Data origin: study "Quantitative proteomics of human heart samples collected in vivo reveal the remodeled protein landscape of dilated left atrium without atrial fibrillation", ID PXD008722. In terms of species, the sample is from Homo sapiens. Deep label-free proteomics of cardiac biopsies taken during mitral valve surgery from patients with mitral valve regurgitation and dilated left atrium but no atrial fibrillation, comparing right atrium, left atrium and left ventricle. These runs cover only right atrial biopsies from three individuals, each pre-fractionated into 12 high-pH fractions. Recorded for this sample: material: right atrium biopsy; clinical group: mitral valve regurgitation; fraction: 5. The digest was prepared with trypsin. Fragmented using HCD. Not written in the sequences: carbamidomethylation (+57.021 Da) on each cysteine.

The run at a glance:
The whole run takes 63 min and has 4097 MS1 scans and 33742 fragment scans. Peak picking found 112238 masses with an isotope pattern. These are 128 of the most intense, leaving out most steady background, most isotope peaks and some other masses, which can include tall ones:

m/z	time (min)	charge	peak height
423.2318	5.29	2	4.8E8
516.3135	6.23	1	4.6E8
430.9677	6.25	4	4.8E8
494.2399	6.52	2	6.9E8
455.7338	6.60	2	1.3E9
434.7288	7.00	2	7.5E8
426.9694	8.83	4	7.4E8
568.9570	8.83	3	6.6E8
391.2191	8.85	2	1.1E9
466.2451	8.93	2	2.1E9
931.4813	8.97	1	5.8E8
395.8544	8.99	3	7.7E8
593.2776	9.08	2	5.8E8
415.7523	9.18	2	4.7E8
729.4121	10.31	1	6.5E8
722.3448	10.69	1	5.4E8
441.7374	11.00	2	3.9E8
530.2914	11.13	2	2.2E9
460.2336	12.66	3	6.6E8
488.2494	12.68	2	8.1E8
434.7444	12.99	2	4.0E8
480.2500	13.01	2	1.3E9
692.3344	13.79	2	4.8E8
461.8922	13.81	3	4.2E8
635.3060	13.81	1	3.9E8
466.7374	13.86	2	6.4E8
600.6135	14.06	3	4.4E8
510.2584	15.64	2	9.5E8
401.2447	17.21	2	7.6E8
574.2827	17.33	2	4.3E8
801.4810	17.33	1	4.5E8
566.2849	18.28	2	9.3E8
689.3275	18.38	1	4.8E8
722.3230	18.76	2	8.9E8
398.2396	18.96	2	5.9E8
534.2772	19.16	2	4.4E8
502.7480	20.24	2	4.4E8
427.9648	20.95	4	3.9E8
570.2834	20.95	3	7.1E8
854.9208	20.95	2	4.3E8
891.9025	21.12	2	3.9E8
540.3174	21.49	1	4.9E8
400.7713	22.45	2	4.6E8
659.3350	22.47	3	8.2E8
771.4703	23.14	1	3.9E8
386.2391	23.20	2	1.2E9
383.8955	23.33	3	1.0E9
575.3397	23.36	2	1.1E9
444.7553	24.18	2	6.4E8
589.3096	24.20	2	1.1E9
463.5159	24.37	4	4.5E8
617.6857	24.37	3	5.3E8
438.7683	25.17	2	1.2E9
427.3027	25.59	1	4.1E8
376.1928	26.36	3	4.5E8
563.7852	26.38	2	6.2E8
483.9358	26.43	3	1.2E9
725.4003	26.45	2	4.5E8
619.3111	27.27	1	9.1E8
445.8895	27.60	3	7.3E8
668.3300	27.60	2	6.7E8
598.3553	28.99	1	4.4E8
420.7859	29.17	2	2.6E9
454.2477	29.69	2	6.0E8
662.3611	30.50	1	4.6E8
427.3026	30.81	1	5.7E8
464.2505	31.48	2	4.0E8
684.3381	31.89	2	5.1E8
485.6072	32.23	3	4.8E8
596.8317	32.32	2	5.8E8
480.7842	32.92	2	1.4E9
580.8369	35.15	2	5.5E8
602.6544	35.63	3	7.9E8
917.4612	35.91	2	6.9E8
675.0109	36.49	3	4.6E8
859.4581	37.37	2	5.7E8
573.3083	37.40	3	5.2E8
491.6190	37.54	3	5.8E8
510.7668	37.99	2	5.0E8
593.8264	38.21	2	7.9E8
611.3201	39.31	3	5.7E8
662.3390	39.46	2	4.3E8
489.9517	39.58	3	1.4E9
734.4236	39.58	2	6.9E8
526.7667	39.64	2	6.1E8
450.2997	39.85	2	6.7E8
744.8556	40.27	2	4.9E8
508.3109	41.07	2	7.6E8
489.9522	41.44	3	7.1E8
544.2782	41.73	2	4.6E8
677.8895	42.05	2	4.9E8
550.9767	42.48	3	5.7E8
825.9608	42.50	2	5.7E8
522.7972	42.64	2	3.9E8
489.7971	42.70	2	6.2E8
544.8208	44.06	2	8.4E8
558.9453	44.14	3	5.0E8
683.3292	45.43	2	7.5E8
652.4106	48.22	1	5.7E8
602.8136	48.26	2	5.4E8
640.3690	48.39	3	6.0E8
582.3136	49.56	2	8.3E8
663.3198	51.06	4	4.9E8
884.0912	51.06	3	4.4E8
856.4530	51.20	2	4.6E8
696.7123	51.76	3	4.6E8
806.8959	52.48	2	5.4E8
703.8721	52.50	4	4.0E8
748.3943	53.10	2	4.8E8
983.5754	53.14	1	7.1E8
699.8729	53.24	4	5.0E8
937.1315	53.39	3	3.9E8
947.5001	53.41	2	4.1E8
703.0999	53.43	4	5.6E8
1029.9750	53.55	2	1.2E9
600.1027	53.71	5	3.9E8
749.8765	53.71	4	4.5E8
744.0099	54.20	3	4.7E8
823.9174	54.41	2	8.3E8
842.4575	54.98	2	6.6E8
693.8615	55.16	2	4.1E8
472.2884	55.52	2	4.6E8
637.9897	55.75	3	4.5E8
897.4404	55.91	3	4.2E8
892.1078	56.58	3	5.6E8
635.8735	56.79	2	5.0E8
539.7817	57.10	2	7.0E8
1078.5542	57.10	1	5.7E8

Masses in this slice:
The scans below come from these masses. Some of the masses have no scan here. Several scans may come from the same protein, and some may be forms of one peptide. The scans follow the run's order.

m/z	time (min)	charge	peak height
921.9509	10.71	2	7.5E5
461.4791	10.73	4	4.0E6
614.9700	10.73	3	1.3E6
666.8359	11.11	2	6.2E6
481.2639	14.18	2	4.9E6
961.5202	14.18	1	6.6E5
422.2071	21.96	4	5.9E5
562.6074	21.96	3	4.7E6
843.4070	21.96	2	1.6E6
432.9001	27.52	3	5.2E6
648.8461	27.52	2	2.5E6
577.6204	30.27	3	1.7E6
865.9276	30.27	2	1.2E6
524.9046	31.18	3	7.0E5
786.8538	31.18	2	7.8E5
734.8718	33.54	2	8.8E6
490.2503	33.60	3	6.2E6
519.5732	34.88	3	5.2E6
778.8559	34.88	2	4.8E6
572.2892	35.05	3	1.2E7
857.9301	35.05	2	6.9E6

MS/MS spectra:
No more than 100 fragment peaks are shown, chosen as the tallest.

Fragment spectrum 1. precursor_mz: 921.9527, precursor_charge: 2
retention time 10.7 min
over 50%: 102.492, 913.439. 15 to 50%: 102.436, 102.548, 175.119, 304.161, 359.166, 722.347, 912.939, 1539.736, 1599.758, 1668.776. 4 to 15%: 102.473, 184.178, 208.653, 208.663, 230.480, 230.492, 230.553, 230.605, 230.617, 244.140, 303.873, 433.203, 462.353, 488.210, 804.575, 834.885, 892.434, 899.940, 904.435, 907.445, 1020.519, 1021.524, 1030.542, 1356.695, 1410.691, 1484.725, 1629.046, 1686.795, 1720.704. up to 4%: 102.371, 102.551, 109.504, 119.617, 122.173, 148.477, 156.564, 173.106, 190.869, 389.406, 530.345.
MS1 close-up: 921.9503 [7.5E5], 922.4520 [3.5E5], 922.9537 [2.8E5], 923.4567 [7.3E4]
Best hit: SRDEVTSHQKLEEER - probable
Source protein: CAP-Gly domain-containing linker protein 1 (CLIP1, P30622)
Peak assignments: 175.119 (y1) | 244.140 (b2) | 304.161 (y2) | 359.166 (b3) | 433.203 (y3) | 488.210 (b4) | 834.885 (b14 2+) | 912.939 (precursor-H2O 2+) | 913.439 (precursor-NH3 2+) | 1410.691 (b12) | 1484.725 (y12) | 1539.736 (b13) | 1599.758 (y13) | 1668.776 (b14)

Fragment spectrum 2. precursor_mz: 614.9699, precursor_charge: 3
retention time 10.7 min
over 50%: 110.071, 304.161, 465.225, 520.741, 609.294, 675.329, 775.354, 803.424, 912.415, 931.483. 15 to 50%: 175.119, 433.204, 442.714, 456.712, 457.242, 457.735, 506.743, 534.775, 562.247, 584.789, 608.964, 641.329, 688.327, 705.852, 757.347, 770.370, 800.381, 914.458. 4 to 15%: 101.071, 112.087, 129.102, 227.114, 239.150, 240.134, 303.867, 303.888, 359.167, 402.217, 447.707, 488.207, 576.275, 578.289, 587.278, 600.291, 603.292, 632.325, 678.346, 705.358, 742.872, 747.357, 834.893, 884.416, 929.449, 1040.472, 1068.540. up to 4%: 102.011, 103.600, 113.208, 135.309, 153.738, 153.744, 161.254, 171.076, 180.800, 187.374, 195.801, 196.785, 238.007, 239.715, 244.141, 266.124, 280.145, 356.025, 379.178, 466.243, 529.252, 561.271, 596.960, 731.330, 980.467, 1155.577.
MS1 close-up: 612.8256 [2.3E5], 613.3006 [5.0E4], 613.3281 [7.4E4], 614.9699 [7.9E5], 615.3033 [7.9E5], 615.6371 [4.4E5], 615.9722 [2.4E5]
Same neutral mass as scan 1, at another charge and at about the same time. Shared peaks include that scan's b2, b3, b4, b14 2+, y1, y2 and y3.
Best hit: SRDEVTSHQKLEEER - secure
Source protein: CAP-Gly domain-containing linker protein 1 (CLIP1, P30622)
Peak assignments: 101.071 (imm. Q) | 110.071 (imm. H) | 112.087 (imm. R-NH3) | 175.119 (y1) | 227.114 (b2-NH3) | 244.141 (b2) | 266.124 (internal HQ) | 304.161 (y2) | 359.167 (b3) | 379.178 (b7-H2O 2+) | 402.217 (y6 2+) | 433.204 (y3) | 447.707 (b8-H2O 2+) | 456.712 (b8 2+) | 457.242 (y7-H2O 2+) | 457.735 (y7-NH3 2+) | 466.243 (y7 2+) | 488.207 (b4) | 520.741 (b9 2+) | 534.775 (y8 2+) | 562.247 (y4) | 576.275 (b10-NH3 2+) | 578.289 (y9 2+) | 584.789 (b10 2+) | 587.278 (b5) | 608.964 (precursor-H2O 3+) | 609.294 (precursor-NH3 3+) | 632.325 (b11-H2O 2+) | 641.329 (b11 2+) | 675.329 (y5) | 678.346 (y11 2+) | 688.327 (b6) | 705.852 (b12 2+) | 742.872 (y12 2+) | 747.357 (a7) | 757.347 (b7-H2O) | 770.370 (b13 2+) | 775.354 (b7) | 800.381 (y13 2+) | 803.424 (y6) | 834.893 (b14 2+) | 884.416 (a8) | 912.415 (b8) | 914.458 (y7-NH3) | 931.483 (y7) | 1040.472 (b9) | 1068.540 (y8) | 1155.577 (y9)

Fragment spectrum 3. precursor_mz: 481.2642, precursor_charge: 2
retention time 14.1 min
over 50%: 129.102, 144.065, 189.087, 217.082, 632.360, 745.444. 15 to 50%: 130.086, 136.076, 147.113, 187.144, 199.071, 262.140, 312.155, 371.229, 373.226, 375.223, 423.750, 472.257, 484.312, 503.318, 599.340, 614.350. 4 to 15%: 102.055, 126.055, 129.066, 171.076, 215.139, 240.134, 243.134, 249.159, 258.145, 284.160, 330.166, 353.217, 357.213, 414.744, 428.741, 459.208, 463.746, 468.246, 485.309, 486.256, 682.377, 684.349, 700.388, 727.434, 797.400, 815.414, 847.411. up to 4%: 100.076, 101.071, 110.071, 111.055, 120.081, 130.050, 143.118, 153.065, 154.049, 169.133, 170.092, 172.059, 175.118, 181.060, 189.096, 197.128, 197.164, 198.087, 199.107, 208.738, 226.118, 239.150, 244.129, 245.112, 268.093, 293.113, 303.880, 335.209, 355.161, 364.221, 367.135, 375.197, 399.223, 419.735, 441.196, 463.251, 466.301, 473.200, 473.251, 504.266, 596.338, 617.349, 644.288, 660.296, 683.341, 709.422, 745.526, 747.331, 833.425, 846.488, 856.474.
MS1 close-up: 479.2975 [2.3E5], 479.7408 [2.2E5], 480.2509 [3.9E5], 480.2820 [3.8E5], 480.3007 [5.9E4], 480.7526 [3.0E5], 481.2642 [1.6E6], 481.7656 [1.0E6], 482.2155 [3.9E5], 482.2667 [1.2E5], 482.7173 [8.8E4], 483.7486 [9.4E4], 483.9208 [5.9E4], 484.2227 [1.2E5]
Best hit: DTLEKIDK - secure
Source protein: Histone-lysine N-methyltransferase SMYD1 (SMYD1, Q8NB12)
Peak assignments: 102.055 (imm. E) | 129.102 (y1-H2O) | 130.086 (y1-NH3) | 147.113 (y1) | 187.144 (internal TL-CO) | 189.087 (a2) | 197.128 (internal TL-H2O) | 199.071 (b2-H2O) | 215.139 (internal TL) | 217.082 (b2) | 240.134 (internal EK-H2O) | 243.134 (internal LE) | 244.129 (y2-H2O) | 245.112 (y2-NH3) | 258.145 (internal EK) | 262.140 (y2) | 312.155 (b3-H2O) | 330.166 (b3) | 353.217 (internal LEK-H2O) | 357.213 (y3-H2O) | 364.221 (y6-H2O 2+) | 371.229 (internal LEK) | 373.226 (y6 2+) | 375.223 (y3) | 414.744 (y7-H2O 2+) | 423.750 (y7 2+) | 441.196 (b4-H2O) | 459.208 (b4) | 472.257 (precursor-H2O 2+) | 484.312 (internal LEKI) | 485.309 (y4-H2O) | 486.256 (internal EKID) | 503.318 (y4) | 614.350 (y5-H2O) | 632.360 (y5) | 682.377 (b6-H2O) | 700.388 (b6) | 727.434 (y6-H2O) | 745.444 (y6) | 797.400 (b7-H2O) | 815.414 (b7) | 846.488 (y7)

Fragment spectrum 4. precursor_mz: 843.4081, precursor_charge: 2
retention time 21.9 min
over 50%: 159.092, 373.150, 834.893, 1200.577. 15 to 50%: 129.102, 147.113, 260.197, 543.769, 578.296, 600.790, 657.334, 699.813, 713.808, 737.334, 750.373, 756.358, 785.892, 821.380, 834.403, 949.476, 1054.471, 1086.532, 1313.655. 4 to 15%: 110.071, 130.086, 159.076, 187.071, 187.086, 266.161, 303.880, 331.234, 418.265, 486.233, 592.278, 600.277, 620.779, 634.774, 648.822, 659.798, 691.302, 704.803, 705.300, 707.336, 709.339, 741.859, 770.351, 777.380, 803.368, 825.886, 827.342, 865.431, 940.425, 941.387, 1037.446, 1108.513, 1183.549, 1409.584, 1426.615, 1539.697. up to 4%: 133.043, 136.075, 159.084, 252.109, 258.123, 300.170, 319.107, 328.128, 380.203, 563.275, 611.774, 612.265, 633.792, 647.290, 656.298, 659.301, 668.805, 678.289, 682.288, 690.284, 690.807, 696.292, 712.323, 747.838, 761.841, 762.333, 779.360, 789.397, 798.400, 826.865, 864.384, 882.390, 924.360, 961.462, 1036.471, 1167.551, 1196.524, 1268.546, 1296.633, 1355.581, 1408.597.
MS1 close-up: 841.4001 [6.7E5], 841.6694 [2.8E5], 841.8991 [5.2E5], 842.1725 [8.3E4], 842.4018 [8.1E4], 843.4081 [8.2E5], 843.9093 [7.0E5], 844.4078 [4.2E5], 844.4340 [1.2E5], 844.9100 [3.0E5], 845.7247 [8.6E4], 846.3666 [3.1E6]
Best hit: DAWLNHKNECSAIK - secure
Source protein: Histone-lysine N-methyltransferase SMYD1 (SMYD1, Q8NB12)
Peak assignments: 110.071 (imm. H) | 129.102 (y1-H2O) | 130.086 (y1-NH3) | 133.043 (imm. C(cam)) | 147.113 (y1) | 159.076 (a2) | 159.092 (imm. W) | 187.071 (b2) | 252.109 (internal NH) | 258.123 (internal AW) | 260.197 (y2) | 266.161 (internal HK) | 300.170 (internal WL) | 319.107 (internal CSA) | 331.234 (y3) | 373.150 (b3) | 380.203 (internal NHK) | 418.265 (y4) | 486.233 (b4) | 543.769 (y9 2+) | 578.296 (y5) | 592.278 (y10-NH3 2+) | 600.277 (b5) | 600.790 (y10 2+) | 634.774 (b10 2+) | 648.822 (y11-NH3 2+) | 657.334 (y11 2+) | 678.289 (b11 2+) | 704.803 (b12-H2O 2+) | 705.300 (b12-NH3 2+) | 707.336 (y6) | 709.339 (a6) | 713.808 (b12 2+) | 737.334 (b6) | 741.859 (y12-NH3 2+) | 750.373 (y12 2+) | 761.841 (b13-NH3 2+) | 770.351 (b13 2+) | 777.380 (y13-NH3 2+) | 785.892 (y13 2+) | 803.368 (y7-H2O) | 821.380 (y7) | 834.403 (precursor-H2O 2+) | 834.893 (precursor-NH3 2+) | 865.431 (b7) | 949.476 (y8) | 961.462 (b8-H2O) | 1086.532 (y9) | 1108.513 (b9) | 1183.549 (y10-NH3) | 1200.577 (y10) | 1268.546 (b10) | 1296.633 (y11-NH3) | 1313.655 (y11) | 1355.581 (b11) | 1408.597 (b12-H2O) | 1409.584 (b12-NH3) | 1426.615 (b12) | 1539.697 (b13)

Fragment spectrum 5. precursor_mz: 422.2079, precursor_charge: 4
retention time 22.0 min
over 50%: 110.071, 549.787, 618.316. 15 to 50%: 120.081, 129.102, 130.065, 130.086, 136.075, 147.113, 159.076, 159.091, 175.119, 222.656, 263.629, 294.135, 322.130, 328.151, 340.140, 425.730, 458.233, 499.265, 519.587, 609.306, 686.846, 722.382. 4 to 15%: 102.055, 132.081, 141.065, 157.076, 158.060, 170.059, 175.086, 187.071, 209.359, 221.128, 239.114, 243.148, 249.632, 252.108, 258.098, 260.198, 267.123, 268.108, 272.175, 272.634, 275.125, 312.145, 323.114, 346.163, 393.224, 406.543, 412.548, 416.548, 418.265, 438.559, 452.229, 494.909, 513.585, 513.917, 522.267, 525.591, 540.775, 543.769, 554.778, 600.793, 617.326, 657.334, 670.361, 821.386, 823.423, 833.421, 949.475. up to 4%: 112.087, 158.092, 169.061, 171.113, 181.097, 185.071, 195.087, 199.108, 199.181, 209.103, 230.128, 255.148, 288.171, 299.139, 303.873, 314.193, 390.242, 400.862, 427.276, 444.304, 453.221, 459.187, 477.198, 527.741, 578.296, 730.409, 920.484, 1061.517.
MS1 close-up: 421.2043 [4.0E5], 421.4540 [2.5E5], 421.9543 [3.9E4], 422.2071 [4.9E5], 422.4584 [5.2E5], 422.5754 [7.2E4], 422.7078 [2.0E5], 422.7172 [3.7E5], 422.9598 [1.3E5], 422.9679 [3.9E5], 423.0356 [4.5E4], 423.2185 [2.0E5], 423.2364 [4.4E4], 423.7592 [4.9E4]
The same neutral mass as scan 4, at another charge and at about the same time. Recurring here: that scan's y2, y4, y5, y7, y8, y9 2+, y10 2+ and y11 2+.
Best hit: DAWLNHKNECSAIK - secure
Source protein: Histone-lysine N-methyltransferase SMYD1 (SMYD1, Q8NB12)
Peak assignments: 102.055 (imm. E) | 110.071 (imm. H) | 129.102 (y1-H2O) | 130.086 (y1-NH3) | 147.113 (y1) | 159.076 (a2) | 159.091 (imm. W) | 169.061 (b2-H2O) | 187.071 (b2) | 260.198 (y2) | 400.862 (y10 3+) | 418.265 (y4) | 438.559 (y11 3+) | 543.769 (y9 2+) | 578.296 (y5) | 600.793 (y10 2+) | 657.334 (y11 2+) | 821.386 (y7) | 949.475 (y8)

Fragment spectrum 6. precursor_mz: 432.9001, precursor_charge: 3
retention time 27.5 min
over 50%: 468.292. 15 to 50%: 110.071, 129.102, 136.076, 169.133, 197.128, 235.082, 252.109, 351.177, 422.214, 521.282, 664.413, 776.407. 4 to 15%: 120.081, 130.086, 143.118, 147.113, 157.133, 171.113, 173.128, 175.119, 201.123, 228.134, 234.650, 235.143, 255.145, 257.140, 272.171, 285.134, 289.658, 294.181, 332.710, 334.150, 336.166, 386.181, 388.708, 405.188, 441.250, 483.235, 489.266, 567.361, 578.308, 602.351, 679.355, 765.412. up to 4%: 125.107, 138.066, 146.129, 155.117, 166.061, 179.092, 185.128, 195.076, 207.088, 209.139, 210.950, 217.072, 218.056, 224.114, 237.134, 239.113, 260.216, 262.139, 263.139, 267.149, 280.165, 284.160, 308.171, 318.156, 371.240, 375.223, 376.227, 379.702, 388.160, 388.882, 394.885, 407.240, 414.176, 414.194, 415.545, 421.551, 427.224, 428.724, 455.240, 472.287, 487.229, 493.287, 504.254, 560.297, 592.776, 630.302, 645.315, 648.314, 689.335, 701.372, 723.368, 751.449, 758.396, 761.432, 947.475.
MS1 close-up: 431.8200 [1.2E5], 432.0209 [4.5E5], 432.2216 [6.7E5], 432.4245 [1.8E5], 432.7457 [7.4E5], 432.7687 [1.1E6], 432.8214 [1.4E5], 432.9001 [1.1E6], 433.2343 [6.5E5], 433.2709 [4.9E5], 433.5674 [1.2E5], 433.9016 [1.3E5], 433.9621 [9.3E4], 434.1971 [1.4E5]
Best hit: NHVAVPTHFFK - secure
Source protein: Endonuclease G, mitochondrial (ENDOG, Q14249)
Peak assignments: 110.071 (imm. H) | 120.081 (imm. F) | 129.102 (y1-H2O) | 130.086 (y1-NH3) | 147.113 (y1) | 224.114 (a2) | 235.082 (b2-NH3) | 252.109 (b2) | 289.658 (y4 2+) | 294.181 (y2) | 308.171 (internal HVA) | 318.156 (internal PTH-H2O) | 334.150 (b3-NH3) | 336.166 (internal PTH) | 351.177 (b3) | 379.702 (y6-H2O 2+) | 386.181 (internal THF) | 388.708 (y6 2+) | 394.885 (y10 3+) | 405.188 (b4-NH3) | 407.240 (internal HVAV) | 422.214 (b4) | 427.224 (precursor-NH3 3+) | 428.724 (b8 2+) | 441.250 (y3) | 483.235 (internal PTHF) | 493.287 (a5) | 504.254 (b5-NH3) | 521.282 (b5) | 560.297 (y4-H2O) | 578.308 (y4) | 630.302 (internal PTHFF) | 679.355 (y5) | 701.372 (b7-H2O) | 758.396 (y6-H2O) | 776.407 (y6)

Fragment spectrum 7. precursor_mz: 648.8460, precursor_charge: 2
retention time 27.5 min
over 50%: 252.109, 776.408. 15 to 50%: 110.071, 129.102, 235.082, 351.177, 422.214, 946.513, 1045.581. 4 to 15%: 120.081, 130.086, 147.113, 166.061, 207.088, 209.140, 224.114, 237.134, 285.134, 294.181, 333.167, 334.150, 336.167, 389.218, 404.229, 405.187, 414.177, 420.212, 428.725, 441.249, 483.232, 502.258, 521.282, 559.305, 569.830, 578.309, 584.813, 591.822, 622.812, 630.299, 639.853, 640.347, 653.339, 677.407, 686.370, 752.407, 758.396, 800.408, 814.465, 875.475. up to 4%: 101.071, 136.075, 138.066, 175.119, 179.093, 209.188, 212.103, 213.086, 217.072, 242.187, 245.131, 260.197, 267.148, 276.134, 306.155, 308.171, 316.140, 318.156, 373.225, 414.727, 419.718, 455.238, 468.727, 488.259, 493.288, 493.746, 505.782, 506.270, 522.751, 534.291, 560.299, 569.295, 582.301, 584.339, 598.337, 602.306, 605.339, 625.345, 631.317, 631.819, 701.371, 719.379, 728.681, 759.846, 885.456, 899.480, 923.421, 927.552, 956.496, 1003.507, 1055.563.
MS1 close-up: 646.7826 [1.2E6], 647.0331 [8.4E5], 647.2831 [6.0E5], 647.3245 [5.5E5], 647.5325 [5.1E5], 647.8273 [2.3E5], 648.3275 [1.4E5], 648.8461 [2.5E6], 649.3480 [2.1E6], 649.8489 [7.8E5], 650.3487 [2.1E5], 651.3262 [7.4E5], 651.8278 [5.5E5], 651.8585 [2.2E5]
Same neutral mass as scan 6, at another charge and at about the same time. The peaks in common include scan 6's b4, b5, b8 2+, y1, y2, y3, y4 and y6.
Best hit: NHVAVPTHFFK - secure
Source protein: Endonuclease G, mitochondrial (ENDOG, Q14249)
Peak assignments: 110.071 (imm. H) | 120.081 (imm. F) | 129.102 (y1-H2O) | 130.086 (y1-NH3) | 147.113 (y1) | 209.140 (internal HV-CO) | 224.114 (a2) | 235.082 (b2-NH3) | 237.134 (internal HV) | 252.109 (b2) | 285.134 (internal HF) | 294.181 (y2) | 308.171 (internal HVA) | 318.156 (internal PTH-H2O) | 333.167 (b3-H2O) | 334.150 (b3-NH3) | 336.167 (internal PTH) | 351.177 (b3) | 405.187 (b4-NH3) | 419.718 (b8-H2O 2+) | 420.212 (b8-NH3 2+) | 422.214 (b4) | 428.725 (b8 2+) | 441.249 (y3) | 483.232 (internal PTHF) | 493.288 (a5) | 493.746 (b9-NH3 2+) | 502.258 (b9 2+) | 521.282 (b5) | 560.299 (y4-H2O) | 578.309 (y4) | 591.822 (y10 2+) | 630.299 (internal PTHFF) | 701.371 (b7-H2O) | 719.379 (b7) | 758.396 (y6-H2O) | 776.408 (y6) | 875.475 (y7) | 946.513 (y8) | 1003.507 (b9) | 1045.581 (y9)

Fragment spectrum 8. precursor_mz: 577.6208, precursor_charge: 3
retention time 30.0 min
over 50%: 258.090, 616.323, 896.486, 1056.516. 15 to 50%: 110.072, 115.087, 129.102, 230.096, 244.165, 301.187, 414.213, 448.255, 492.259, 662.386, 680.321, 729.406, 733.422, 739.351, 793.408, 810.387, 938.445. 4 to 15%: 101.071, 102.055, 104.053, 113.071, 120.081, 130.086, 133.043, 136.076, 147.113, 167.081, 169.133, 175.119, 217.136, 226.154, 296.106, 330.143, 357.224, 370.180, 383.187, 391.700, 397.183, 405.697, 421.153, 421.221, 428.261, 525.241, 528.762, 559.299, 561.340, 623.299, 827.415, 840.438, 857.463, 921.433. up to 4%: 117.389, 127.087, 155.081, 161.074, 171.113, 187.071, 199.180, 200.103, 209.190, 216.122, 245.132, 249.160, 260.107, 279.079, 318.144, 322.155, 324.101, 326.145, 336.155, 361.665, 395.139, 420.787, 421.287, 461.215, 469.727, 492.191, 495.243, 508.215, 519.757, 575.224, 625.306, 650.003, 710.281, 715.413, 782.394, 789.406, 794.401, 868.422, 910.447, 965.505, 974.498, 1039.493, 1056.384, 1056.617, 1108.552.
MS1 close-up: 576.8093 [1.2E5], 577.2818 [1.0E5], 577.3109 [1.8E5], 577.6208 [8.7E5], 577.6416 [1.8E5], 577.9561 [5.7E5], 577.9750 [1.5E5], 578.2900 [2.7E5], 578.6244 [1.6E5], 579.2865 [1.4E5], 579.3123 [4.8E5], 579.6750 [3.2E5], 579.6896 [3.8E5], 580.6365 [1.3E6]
Best hit: LYHPNNAQLGMAVM(ox)R - secure
Source protein: Histone-lysine N-methyltransferase SMYD1 (SMYD1, Q8NB12)
Peak assignments: 101.071 (imm. Q) | 104.053 (imm. M) | 110.072 (imm. H) | 136.076 (imm. Y) | 175.119 (y1) | 249.160 (a2) | 260.107 (internal GMA) | 322.155 (y2) | 326.145 (internal PNN) | 357.224 (y3-CH4SO) | 361.665 (b6-NH3 2+) | 370.180 (b6 2+) | 397.183 (b7-NH3 2+) | 405.697 (b7 2+) | 414.213 (b3) | 421.221 (y3) | 428.261 (y4-CH4SO) | 461.215 (b8-NH3 2+) | 469.727 (b8 2+) | 492.259 (y4) | 525.241 (internal PNNAQ) | 559.299 (y5-CH4SO) | 616.323 (y6-CH4SO) | 623.299 (y5) | 625.306 (b5) | 680.321 (y6) | 729.406 (y7-CH4SO) | 739.351 (b6) | 782.394 (a7) | 793.408 (y7) | 810.387 (b7) | 857.463 (y8-CH4SO) | 910.447 (a8) | 938.445 (b8) | 1108.552 (b10)

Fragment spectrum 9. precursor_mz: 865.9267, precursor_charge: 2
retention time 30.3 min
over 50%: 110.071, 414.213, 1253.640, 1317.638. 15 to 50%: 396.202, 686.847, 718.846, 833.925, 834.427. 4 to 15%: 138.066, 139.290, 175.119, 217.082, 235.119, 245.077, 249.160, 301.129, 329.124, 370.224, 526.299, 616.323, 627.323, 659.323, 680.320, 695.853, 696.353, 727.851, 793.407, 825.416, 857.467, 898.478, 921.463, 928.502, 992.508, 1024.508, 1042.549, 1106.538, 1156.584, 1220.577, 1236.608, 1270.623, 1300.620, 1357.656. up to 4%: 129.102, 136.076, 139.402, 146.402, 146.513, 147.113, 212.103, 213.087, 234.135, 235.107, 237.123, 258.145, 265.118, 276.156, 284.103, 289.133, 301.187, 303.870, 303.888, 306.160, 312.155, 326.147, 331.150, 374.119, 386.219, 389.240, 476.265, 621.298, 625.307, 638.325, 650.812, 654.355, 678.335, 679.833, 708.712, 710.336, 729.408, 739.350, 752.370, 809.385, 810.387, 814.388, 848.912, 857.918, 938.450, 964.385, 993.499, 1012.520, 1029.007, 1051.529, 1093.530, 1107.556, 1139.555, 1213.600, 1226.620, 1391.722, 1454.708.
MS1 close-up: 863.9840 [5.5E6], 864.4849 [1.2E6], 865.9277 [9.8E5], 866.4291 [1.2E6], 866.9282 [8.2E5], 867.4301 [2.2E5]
Same neutral mass as scan 8, in a different charge state and at about the same time. A modification may sit on another residue here, which would move the fragments between the two sites. Shared peaks include that scan's b3, b5, b6, b7, b8, y1, y6 and y7.
Best hit: LYHPNNAQLGM(ox)AVMR - secure
Source protein: Histone-lysine N-methyltransferase SMYD1 (SMYD1, Q8NB12)
Peak assignments: 110.071 (imm. H) | 136.076 (imm. Y) | 175.119 (y1) | 212.103 (internal PN) | 235.119 (internal HP) | 249.160 (a2) | 289.133 (y2-NH3) | 301.129 (internal YH) | 306.160 (y2) | 326.147 (internal PNN) | 386.219 (a3) | 396.202 (b3-H2O) | 414.213 (b3) | 476.265 (y4) | 616.323 (y6-CH4SO) | 625.307 (b5) | 627.323 (y12-CH4SO 2+) | 638.325 (internal PNNAQL) | 650.812 (y12-NH3 2+) | 659.323 (y12 2+) | 680.320 (y6) | 695.853 (y13-CH4SO 2+) | 696.353 (y13-CH4SO 2+ isotope) | 727.851 (y13 2+) | 729.408 (y7-CH4SO) | 739.350 (b6) | 793.407 (y7) | 809.385 (y14 2+) | 810.387 (b7) | 833.925 (precursor-CH4SO 2+) | 834.427 (precursor-CH4SO 2+ isotope) | 857.467 (y8-CH4SO) | 921.463 (y8) | 928.502 (y9-CH4SO) | 938.450 (b8) | 992.508 (y9) | 1042.549 (y10-CH4SO) | 1051.529 (b9) | 1106.538 (y10) | 1156.584 (y11-CH4SO) | 1220.577 (y11) | 1253.640 (y12-CH4SO) | 1300.620 (y12-NH3) | 1317.638 (y12) | 1454.708 (y13)

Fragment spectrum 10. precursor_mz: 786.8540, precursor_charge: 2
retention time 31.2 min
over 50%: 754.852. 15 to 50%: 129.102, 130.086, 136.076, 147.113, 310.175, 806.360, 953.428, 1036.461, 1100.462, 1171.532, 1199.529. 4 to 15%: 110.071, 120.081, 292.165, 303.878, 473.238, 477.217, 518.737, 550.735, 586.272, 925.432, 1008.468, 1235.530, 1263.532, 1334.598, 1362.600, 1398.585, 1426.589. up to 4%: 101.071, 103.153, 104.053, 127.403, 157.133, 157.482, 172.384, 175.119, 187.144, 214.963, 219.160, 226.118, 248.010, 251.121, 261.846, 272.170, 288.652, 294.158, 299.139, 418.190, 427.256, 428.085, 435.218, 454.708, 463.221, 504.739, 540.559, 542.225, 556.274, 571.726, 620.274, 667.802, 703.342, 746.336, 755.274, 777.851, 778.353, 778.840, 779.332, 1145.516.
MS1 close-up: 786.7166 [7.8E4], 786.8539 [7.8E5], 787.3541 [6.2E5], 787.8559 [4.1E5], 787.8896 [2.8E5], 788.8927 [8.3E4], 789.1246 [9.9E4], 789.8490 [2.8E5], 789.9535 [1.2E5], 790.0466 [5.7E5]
Best hit: MFRQNEFM(ox)YYK - secure
Source protein: Histone-lysine N-methyltransferase SMYD1 (SMYD1, Q8NB12)
Peak assignments: 101.071 (imm. Q) | 104.053 (imm. M) | 120.081 (imm. F) | 129.102 (y1-H2O) | 130.086 (y1-NH3) | 136.076 (imm. Y) | 147.113 (y1) | 251.121 (a2) | 292.165 (y2-H2O) | 310.175 (y2) | 418.190 (b3-NH3) | 435.218 (b3) | 473.238 (y3) | 477.217 (b7 2+) | 542.225 (b8-NH3 2+) | 550.735 (b8 2+) | 556.274 (y4-CH4SO) | 620.274 (y4) | 703.342 (y5-CH4SO) | 754.852 (precursor-CH4SO 2+) | 777.851 (precursor-H2O 2+) | 778.353 (precursor-H2O 2+ isotope) | 806.360 (b6) | 925.432 (a7) | 953.428 (b7) | 1036.461 (b8-CH4SO) | 1100.462 (b8) | 1199.529 (b9-CH4SO) | 1235.530 (a9) | 1263.532 (b9) | 1398.585 (a10) | 1426.589 (b10)

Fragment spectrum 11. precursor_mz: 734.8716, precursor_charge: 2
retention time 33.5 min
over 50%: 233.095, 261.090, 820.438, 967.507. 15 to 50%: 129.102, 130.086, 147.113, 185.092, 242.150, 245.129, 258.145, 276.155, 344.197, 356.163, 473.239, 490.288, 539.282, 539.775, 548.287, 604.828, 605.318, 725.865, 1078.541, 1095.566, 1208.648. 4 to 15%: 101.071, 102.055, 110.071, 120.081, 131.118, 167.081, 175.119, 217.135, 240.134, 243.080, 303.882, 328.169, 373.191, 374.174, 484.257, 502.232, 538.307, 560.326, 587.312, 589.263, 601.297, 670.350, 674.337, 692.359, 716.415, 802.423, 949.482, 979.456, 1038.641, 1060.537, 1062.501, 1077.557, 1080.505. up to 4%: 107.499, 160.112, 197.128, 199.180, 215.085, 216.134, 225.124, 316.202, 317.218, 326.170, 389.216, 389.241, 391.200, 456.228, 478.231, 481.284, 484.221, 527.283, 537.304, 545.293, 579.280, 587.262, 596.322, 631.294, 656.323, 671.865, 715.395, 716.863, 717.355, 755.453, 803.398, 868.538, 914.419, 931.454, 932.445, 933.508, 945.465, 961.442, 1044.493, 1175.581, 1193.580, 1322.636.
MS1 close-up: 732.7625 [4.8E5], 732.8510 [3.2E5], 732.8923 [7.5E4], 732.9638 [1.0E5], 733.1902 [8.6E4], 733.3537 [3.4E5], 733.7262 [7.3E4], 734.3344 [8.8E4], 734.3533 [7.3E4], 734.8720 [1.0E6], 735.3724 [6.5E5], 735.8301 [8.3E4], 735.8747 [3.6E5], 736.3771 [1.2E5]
Best hit: EMIQFSKDTLEK - secure
Source protein: Histone-lysine N-methyltransferase SMYD1 (SMYD1, Q8NB12)
Peak assignments: 101.071 (imm. Q) | 102.055 (a1) | 120.081 (imm. F) | 129.102 (y1-H2O) | 130.086 (y1-NH3) | 147.113 (y1) | 216.134 (internal SK) | 233.095 (a2) | 242.150 (internal IQ) | 243.080 (b2-H2O) | 258.145 (y2-H2O) | 261.090 (b2) | 276.155 (y2) | 356.163 (b3-H2O) | 373.191 (internal MIQ) | 374.174 (b3) | 389.216 (internal IQF) | 389.241 (y3) | 478.231 (internal FSKD) | 484.221 (b4-H2O) | 484.257 (y8 2+) | 490.288 (y4) | 502.232 (b4) | 539.282 (y9-H2O 2+) | 539.775 (y9-NH3 2+) | 548.287 (y9 2+) | 596.322 (y10-NH3 2+) | 604.828 (y10 2+) | 605.318 (y5) | 631.294 (b5-H2O) | 670.350 (y11 2+) | 715.395 (y6-H2O) | 725.865 (precursor-H2O 2+) | 802.423 (y7-H2O) | 820.438 (y7) | 961.442 (b8-H2O) | 967.507 (y8) | 979.456 (b8) | 1062.501 (b9-H2O) | 1077.557 (y9-H2O) | 1078.541 (y9-NH3) | 1080.505 (b9) | 1095.566 (y9) | 1175.581 (b10-H2O) | 1193.580 (b10) | 1208.648 (y10) | 1322.636 (b11)

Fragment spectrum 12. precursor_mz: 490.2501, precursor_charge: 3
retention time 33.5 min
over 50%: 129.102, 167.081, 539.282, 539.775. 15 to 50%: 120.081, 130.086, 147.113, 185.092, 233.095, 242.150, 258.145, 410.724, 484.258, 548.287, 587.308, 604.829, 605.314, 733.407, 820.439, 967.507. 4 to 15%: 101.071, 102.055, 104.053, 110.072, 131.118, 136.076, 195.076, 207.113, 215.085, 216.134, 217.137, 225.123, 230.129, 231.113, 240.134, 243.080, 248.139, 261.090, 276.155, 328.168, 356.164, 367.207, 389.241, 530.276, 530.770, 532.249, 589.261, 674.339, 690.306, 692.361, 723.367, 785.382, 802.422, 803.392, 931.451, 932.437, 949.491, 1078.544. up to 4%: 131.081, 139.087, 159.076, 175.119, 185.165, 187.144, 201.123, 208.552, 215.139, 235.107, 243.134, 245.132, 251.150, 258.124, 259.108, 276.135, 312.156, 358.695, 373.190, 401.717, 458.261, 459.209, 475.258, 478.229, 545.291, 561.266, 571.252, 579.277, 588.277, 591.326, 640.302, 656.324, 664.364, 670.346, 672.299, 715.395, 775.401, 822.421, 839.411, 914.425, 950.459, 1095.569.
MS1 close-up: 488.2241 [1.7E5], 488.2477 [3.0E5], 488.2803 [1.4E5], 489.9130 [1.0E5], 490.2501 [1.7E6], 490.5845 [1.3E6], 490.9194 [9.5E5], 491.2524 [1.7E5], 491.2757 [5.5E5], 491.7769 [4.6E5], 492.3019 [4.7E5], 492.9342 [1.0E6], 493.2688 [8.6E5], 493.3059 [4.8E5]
The same neutral mass as scan 11, in a different charge state and at about the same time. The peaks in common include that scan's y5, y7, y8, y8 2+, y9, y9 2+, y10 2+ and y11 2+.
Best hit: EMIQFSKDTLEK - secure
Source protein: Histone-lysine N-methyltransferase SMYD1 (SMYD1, Q8NB12)
Peak assignments: 101.071 (imm. Q) | 102.055 (a1) | 104.053 (imm. M) | 120.081 (imm. F) | 129.102 (y1-H2O) | 130.086 (y1-NH3) | 147.113 (y1) | 187.144 (internal TL-CO) | 207.113 (internal FS-CO) | 215.139 (internal TL) | 216.134 (internal SK) | 217.137 (internal MI-CO) | 225.123 (internal LE-H2O) | 233.095 (a2) | 235.107 (internal FS) | 242.150 (internal IQ) | 243.080 (b2-H2O) | 243.134 (internal LE) | 245.132 (internal MI) | 248.139 (internal QF-CO) | 258.145 (y2-H2O) | 261.090 (b2) | 276.135 (internal QF) | 276.155 (y2) | 356.164 (b3-H2O) | 358.695 (y6-NH3 2+) | 367.207 (y6 2+) | 373.190 (internal MIQ) | 389.241 (y3) | 401.717 (y7-H2O 2+) | 410.724 (y7 2+) | 458.261 (internal KDTL) | 459.209 (internal DTLE) | 478.229 (internal FSKD) | 484.258 (y8 2+) | 539.282 (y9-H2O 2+) | 539.775 (y9-NH3 2+) | 548.287 (y9 2+) | 587.308 (y5-H2O) | 604.829 (y10 2+) | 605.314 (y5) | 670.346 (y11 2+) | 715.395 (y6-H2O) | 733.407 (y6) | 802.422 (y7-H2O) | 820.439 (y7) | 949.491 (y8-H2O) | 967.507 (y8) | 1078.544 (y9-NH3) | 1095.569 (y9)

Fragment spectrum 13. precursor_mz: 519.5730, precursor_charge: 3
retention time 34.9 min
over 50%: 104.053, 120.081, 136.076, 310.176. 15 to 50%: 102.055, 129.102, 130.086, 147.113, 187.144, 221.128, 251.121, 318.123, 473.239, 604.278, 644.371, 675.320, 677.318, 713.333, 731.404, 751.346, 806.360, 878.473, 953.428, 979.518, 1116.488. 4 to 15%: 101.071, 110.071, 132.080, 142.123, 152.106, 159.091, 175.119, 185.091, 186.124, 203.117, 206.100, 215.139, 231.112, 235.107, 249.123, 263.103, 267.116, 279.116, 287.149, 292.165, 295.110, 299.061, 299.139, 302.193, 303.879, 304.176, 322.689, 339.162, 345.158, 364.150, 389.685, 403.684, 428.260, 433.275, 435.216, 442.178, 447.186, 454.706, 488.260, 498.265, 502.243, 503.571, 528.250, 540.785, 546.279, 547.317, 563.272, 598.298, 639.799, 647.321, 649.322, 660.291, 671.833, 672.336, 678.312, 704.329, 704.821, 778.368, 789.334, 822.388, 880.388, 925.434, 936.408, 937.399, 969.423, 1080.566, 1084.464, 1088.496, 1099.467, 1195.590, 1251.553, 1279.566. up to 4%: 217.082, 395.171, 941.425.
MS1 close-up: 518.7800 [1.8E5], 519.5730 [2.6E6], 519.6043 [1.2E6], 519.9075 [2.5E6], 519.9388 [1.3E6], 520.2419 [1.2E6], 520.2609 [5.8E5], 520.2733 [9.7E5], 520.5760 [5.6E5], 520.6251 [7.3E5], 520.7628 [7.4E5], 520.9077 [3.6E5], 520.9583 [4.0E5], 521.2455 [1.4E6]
Compared with scan 10, the neutral mass is about 16.00 Da lighter. Shared peaks include that scan's b3, b6, b7, y1, y2 and y3. Shifted by that mass: scan 10's b8 to 1084.464, y4 to 604.278.
Best hit: MFRQNEFMYYK - secure
Source protein: Histone-lysine N-methyltransferase SMYD1 (SMYD1, Q8NB12)
Peak assignments: 101.071 (imm. Q) | 102.055 (imm. E) | 104.053 (imm. M) | 120.081 (imm. F) | 129.102 (y1-H2O) | 130.086 (y1-NH3) | 136.076 (imm. Y) | 147.113 (y1) | 251.121 (a2) | 267.116 (internal MY-CO) | 279.116 (b2) | 292.165 (y2-H2O) | 295.110 (internal MY) | 304.176 (internal FR) | 310.176 (y2) | 339.162 (b5 2+) | 395.171 (b6-NH3 2+) | 403.684 (b6 2+) | 435.216 (b3) | 442.178 (internal FMY) | 473.239 (y3) | 528.250 (internal RQNE) | 546.279 (internal FRQN) | 563.272 (b4) | 604.278 (y4) | 639.799 (y9 2+) | 649.322 (a5) | 660.291 (b5-NH3) | 677.318 (b5) | 704.329 (y10-H2O 2+) | 704.821 (y10-NH3 2+) | 713.333 (y10 2+) | 751.346 (y5) | 778.368 (a6) | 789.334 (b6-NH3) | 806.360 (b6) | 880.388 (y6) | 925.434 (a7) | 936.408 (b7-NH3) | 953.428 (b7) | 1084.464 (b8)
Likely also present: LTFDTTFSPNTGKK (3+, m/z 519.60): 215.139 (b2) | 433.275 (y4) | 547.317 (y5) | 644.371 (y6) | 731.404 (y7) | 878.473 (y8) | 979.518 (y9) | 1080.566 (y10) | 1195.590 (y11)

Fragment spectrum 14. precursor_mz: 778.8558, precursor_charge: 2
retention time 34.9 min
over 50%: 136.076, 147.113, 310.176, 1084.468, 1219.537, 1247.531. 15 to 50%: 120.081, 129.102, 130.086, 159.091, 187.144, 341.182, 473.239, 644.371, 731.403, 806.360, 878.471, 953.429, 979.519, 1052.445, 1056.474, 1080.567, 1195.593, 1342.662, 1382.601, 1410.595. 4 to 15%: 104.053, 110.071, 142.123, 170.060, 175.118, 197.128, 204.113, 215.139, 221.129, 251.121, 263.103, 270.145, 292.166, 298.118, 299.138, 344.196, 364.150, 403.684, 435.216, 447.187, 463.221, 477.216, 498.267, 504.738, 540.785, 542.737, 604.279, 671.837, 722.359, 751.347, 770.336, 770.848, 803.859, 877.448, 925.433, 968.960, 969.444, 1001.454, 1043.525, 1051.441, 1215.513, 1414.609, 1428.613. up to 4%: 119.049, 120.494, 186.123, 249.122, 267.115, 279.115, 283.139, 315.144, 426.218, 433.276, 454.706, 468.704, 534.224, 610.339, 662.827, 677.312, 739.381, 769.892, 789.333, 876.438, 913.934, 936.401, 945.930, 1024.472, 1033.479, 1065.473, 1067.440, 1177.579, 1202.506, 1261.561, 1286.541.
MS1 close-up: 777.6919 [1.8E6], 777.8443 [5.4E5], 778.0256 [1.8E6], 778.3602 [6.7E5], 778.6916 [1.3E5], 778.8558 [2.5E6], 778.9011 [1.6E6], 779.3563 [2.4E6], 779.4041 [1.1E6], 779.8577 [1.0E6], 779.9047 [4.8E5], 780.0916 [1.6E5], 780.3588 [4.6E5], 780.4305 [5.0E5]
The same neutral mass as scan 13, in a different charge state and at about the same time. Shared peaks include that scan's b6 2+, b7, b8, y1, y2, y3, y4 and y5.
Best hit: MFRQNEFMYYK - secure
Source protein: Histone-lysine N-methyltransferase SMYD1 (SMYD1, Q8NB12)
Peak assignments: 104.053 (imm. M) | 120.081 (imm. F) | 129.102 (y1-H2O) | 130.086 (y1-NH3) | 136.076 (imm. Y) | 147.113 (y1) | 251.121 (a2) | 279.115 (b2) | 292.166 (y2-H2O) | 310.176 (y2) | 403.684 (b6 2+) | 435.216 (b3) | 468.704 (b7-NH3 2+) | 473.239 (y3) | 477.216 (b7 2+) | 534.224 (b8-NH3 2+) | 542.737 (b8 2+) | 604.279 (y4) | 677.312 (b5) | 751.347 (y5) | 770.336 (precursor-NH3 2+) | 789.333 (b6-NH3) | 806.360 (b6) | 925.433 (a7) | 936.401 (b7-NH3) | 953.429 (b7) | 1056.474 (a8) | 1067.440 (b8-NH3) | 1084.468 (b8) | 1219.537 (a9) | 1247.531 (b9) | 1261.561 (y9-NH3) | 1382.601 (a10) | 1410.595 (b10)
Likely also present: LTFDTTFSPNTGKK (2+, m/z 778.90): 215.139 (b2) | 433.276 (y4) | 644.371 (y6) | 731.403 (y7) | 878.471 (y8) | 979.519 (y9) | 1080.567 (y10) | 1195.593 (y11) | 1342.662 (y12)

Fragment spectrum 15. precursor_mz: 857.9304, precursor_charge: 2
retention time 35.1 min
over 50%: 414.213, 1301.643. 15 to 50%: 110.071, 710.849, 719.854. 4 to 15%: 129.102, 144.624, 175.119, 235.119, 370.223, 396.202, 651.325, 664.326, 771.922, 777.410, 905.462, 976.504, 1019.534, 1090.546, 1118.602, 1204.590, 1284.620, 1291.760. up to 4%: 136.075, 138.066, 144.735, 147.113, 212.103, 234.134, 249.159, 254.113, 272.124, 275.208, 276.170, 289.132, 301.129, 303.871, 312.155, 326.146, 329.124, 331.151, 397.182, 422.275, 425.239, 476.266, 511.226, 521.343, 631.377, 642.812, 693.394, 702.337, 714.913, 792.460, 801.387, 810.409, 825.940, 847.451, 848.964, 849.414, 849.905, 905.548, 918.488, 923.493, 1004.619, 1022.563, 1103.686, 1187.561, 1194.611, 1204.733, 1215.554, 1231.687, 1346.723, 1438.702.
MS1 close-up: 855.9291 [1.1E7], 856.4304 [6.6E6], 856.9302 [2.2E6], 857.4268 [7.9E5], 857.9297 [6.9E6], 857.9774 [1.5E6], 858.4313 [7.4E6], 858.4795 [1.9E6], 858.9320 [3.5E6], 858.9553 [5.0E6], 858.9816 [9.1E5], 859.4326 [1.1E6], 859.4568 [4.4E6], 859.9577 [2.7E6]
Relative to scan 9, this peptide measures about 15.99 Da lighter. The peaks in common include that scan's b3, y1 and y4. Shifted by that mass: that scan's y6 to 664.326, y7 to 777.410, y8 to 905.462, y9 to 976.504, y10 to 1090.546.
Best hit: LYHPNNAQLGMAVMR - secure
Source protein: Histone-lysine N-methyltransferase SMYD1 (SMYD1, Q8NB12)
Peak assignments: 110.071 (imm. H) | 136.075 (imm. Y) | 175.119 (y1) | 212.103 (internal PN) | 235.119 (internal HP) | 249.159 (a2) | 289.132 (y2-NH3) | 301.129 (internal YH) | 326.146 (internal PNN) | 396.202 (b3-H2O) | 397.182 (b7-NH3 2+) | 414.213 (b3) | 476.266 (y4) | 642.812 (y12-NH3 2+) | 651.325 (y12 2+) | 664.326 (y6) | 719.854 (y13 2+) | 777.410 (y7) | 801.387 (y14 2+) | 849.414 (precursor-NH3 2+) | 905.462 (y8) | 976.504 (y9) | 1090.546 (y10) | 1187.561 (y11-NH3) | 1204.590 (y11) | 1284.620 (y12-NH3) | 1301.643 (y12) | 1438.702 (y13)
Likely also present: ATNHSTVVLVGDVFKK (2+, m/z 857.98): 147.113 (y1) | 275.208 (y2) | 422.275 (y3) | 511.226 (b5) | 521.343 (y4) | 693.394 (y6) | 792.460 (y7) | 810.409 (b8) | 905.548 (y8) | 923.493 (b9) | 1004.619 (y9) | 1022.563 (b10) | 1103.686 (y10) | 1194.611 (b12) | 1204.733 (y11) | 1291.760 (y12)

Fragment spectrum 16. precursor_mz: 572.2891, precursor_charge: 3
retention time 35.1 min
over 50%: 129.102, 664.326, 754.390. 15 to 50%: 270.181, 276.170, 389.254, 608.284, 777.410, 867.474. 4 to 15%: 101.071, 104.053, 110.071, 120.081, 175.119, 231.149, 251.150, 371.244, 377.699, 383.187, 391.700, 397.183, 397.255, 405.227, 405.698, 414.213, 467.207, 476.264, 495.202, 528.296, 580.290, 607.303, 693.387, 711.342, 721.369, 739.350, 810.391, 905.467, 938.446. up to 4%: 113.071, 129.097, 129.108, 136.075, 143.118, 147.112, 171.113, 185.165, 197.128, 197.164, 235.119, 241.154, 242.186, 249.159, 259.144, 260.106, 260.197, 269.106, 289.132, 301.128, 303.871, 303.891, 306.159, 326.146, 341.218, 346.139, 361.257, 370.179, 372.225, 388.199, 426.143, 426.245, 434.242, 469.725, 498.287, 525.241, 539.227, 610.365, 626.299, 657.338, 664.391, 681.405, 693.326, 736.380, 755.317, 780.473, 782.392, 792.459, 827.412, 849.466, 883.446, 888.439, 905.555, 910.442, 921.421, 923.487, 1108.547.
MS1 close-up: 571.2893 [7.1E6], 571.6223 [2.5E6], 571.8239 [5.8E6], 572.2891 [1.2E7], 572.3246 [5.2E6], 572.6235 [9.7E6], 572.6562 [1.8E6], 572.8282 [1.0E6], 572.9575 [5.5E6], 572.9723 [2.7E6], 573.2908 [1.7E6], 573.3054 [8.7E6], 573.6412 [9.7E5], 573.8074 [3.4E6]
Same neutral mass as scan 15, at another charge and at about the same time. Recurring here: that scan's b3, y1, y4, y6, y7 and y8.
Best hit: LYHPNNAQLGMAVMR - secure
Source protein: Histone-lysine N-methyltransferase SMYD1 (SMYD1, Q8NB12)
Peak assignments: 101.071 (imm. Q) | 104.053 (imm. M) | 110.071 (imm. H) | 136.075 (imm. Y) | 175.119 (y1) | 249.159 (a2) | 259.144 (b2-H2O) | 260.106 (internal GMA) | 289.132 (y2-NH3) | 306.159 (y2) | 326.146 (internal PNN) | 370.179 (b6 2+) | 388.199 (y3-NH3) | 397.183 (b7-NH3 2+) | 405.227 (y3) | 405.698 (b7 2+) | 414.213 (b3) | 469.725 (b8 2+) | 476.264 (y4) | 525.241 (internal PNNAQ) | 607.303 (y5) | 608.284 (b5-NH3) | 664.326 (y6) | 711.342 (y13-NH3 2+) | 739.350 (b6) | 777.410 (y7) | 782.392 (a7) | 810.391 (b7) | 888.439 (y8-NH3) | 905.467 (y8) | 921.421 (b8-NH3) | 938.446 (b8) | 1108.547 (b10)

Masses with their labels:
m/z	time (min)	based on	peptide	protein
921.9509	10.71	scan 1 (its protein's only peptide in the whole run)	SRDEVTSHQKLEEER	CLIP1 (rests on one peptide)
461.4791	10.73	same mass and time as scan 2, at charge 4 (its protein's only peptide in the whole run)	SRDEVTSHQKLEEER	CLIP1 (rests on one peptide)
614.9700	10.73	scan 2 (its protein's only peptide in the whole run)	SRDEVTSHQKLEEER	CLIP1 (rests on one peptide)
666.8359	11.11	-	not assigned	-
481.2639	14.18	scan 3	DTLEKIDK	SMYD1
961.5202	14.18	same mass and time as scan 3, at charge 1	DTLEKIDK	SMYD1
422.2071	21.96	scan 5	DAWLNHKNECSAIK	SMYD1
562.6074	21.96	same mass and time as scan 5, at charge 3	DAWLNHKNECSAIK	SMYD1
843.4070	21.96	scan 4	DAWLNHKNECSAIK	SMYD1
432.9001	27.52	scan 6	NHVAVPTHFFK	ENDOG
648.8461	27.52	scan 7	NHVAVPTHFFK	ENDOG
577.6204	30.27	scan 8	LYHPNNAQLGMAVM(ox)R	SMYD1
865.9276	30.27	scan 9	LYHPNNAQLGM(ox)AVMR	SMYD1
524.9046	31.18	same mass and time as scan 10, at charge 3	MFRQNEFM(ox)YYK	SMYD1
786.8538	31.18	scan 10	MFRQNEFM(ox)YYK	SMYD1
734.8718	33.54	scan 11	EMIQFSKDTLEK	SMYD1
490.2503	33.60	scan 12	EMIQFSKDTLEK	SMYD1
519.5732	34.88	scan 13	MFRQNEFMYYK	SMYD1
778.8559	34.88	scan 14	MFRQNEFMYYK	SMYD1
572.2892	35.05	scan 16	LYHPNNAQLGMAVMR	SMYD1
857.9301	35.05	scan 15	LYHPNNAQLGMAVMR	SMYD1

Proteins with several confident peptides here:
- Scans 3, 4, 5, 8, 9, 10, 11, 12, 13, 14, 15 and 16: 5 peptides of Histone-lysine N-methyltransferase SMYD1 (SMYD1, Q8NB12). These scans cover residues 81-94, 304-318, 384-398 and 450-460 of its 490 residues.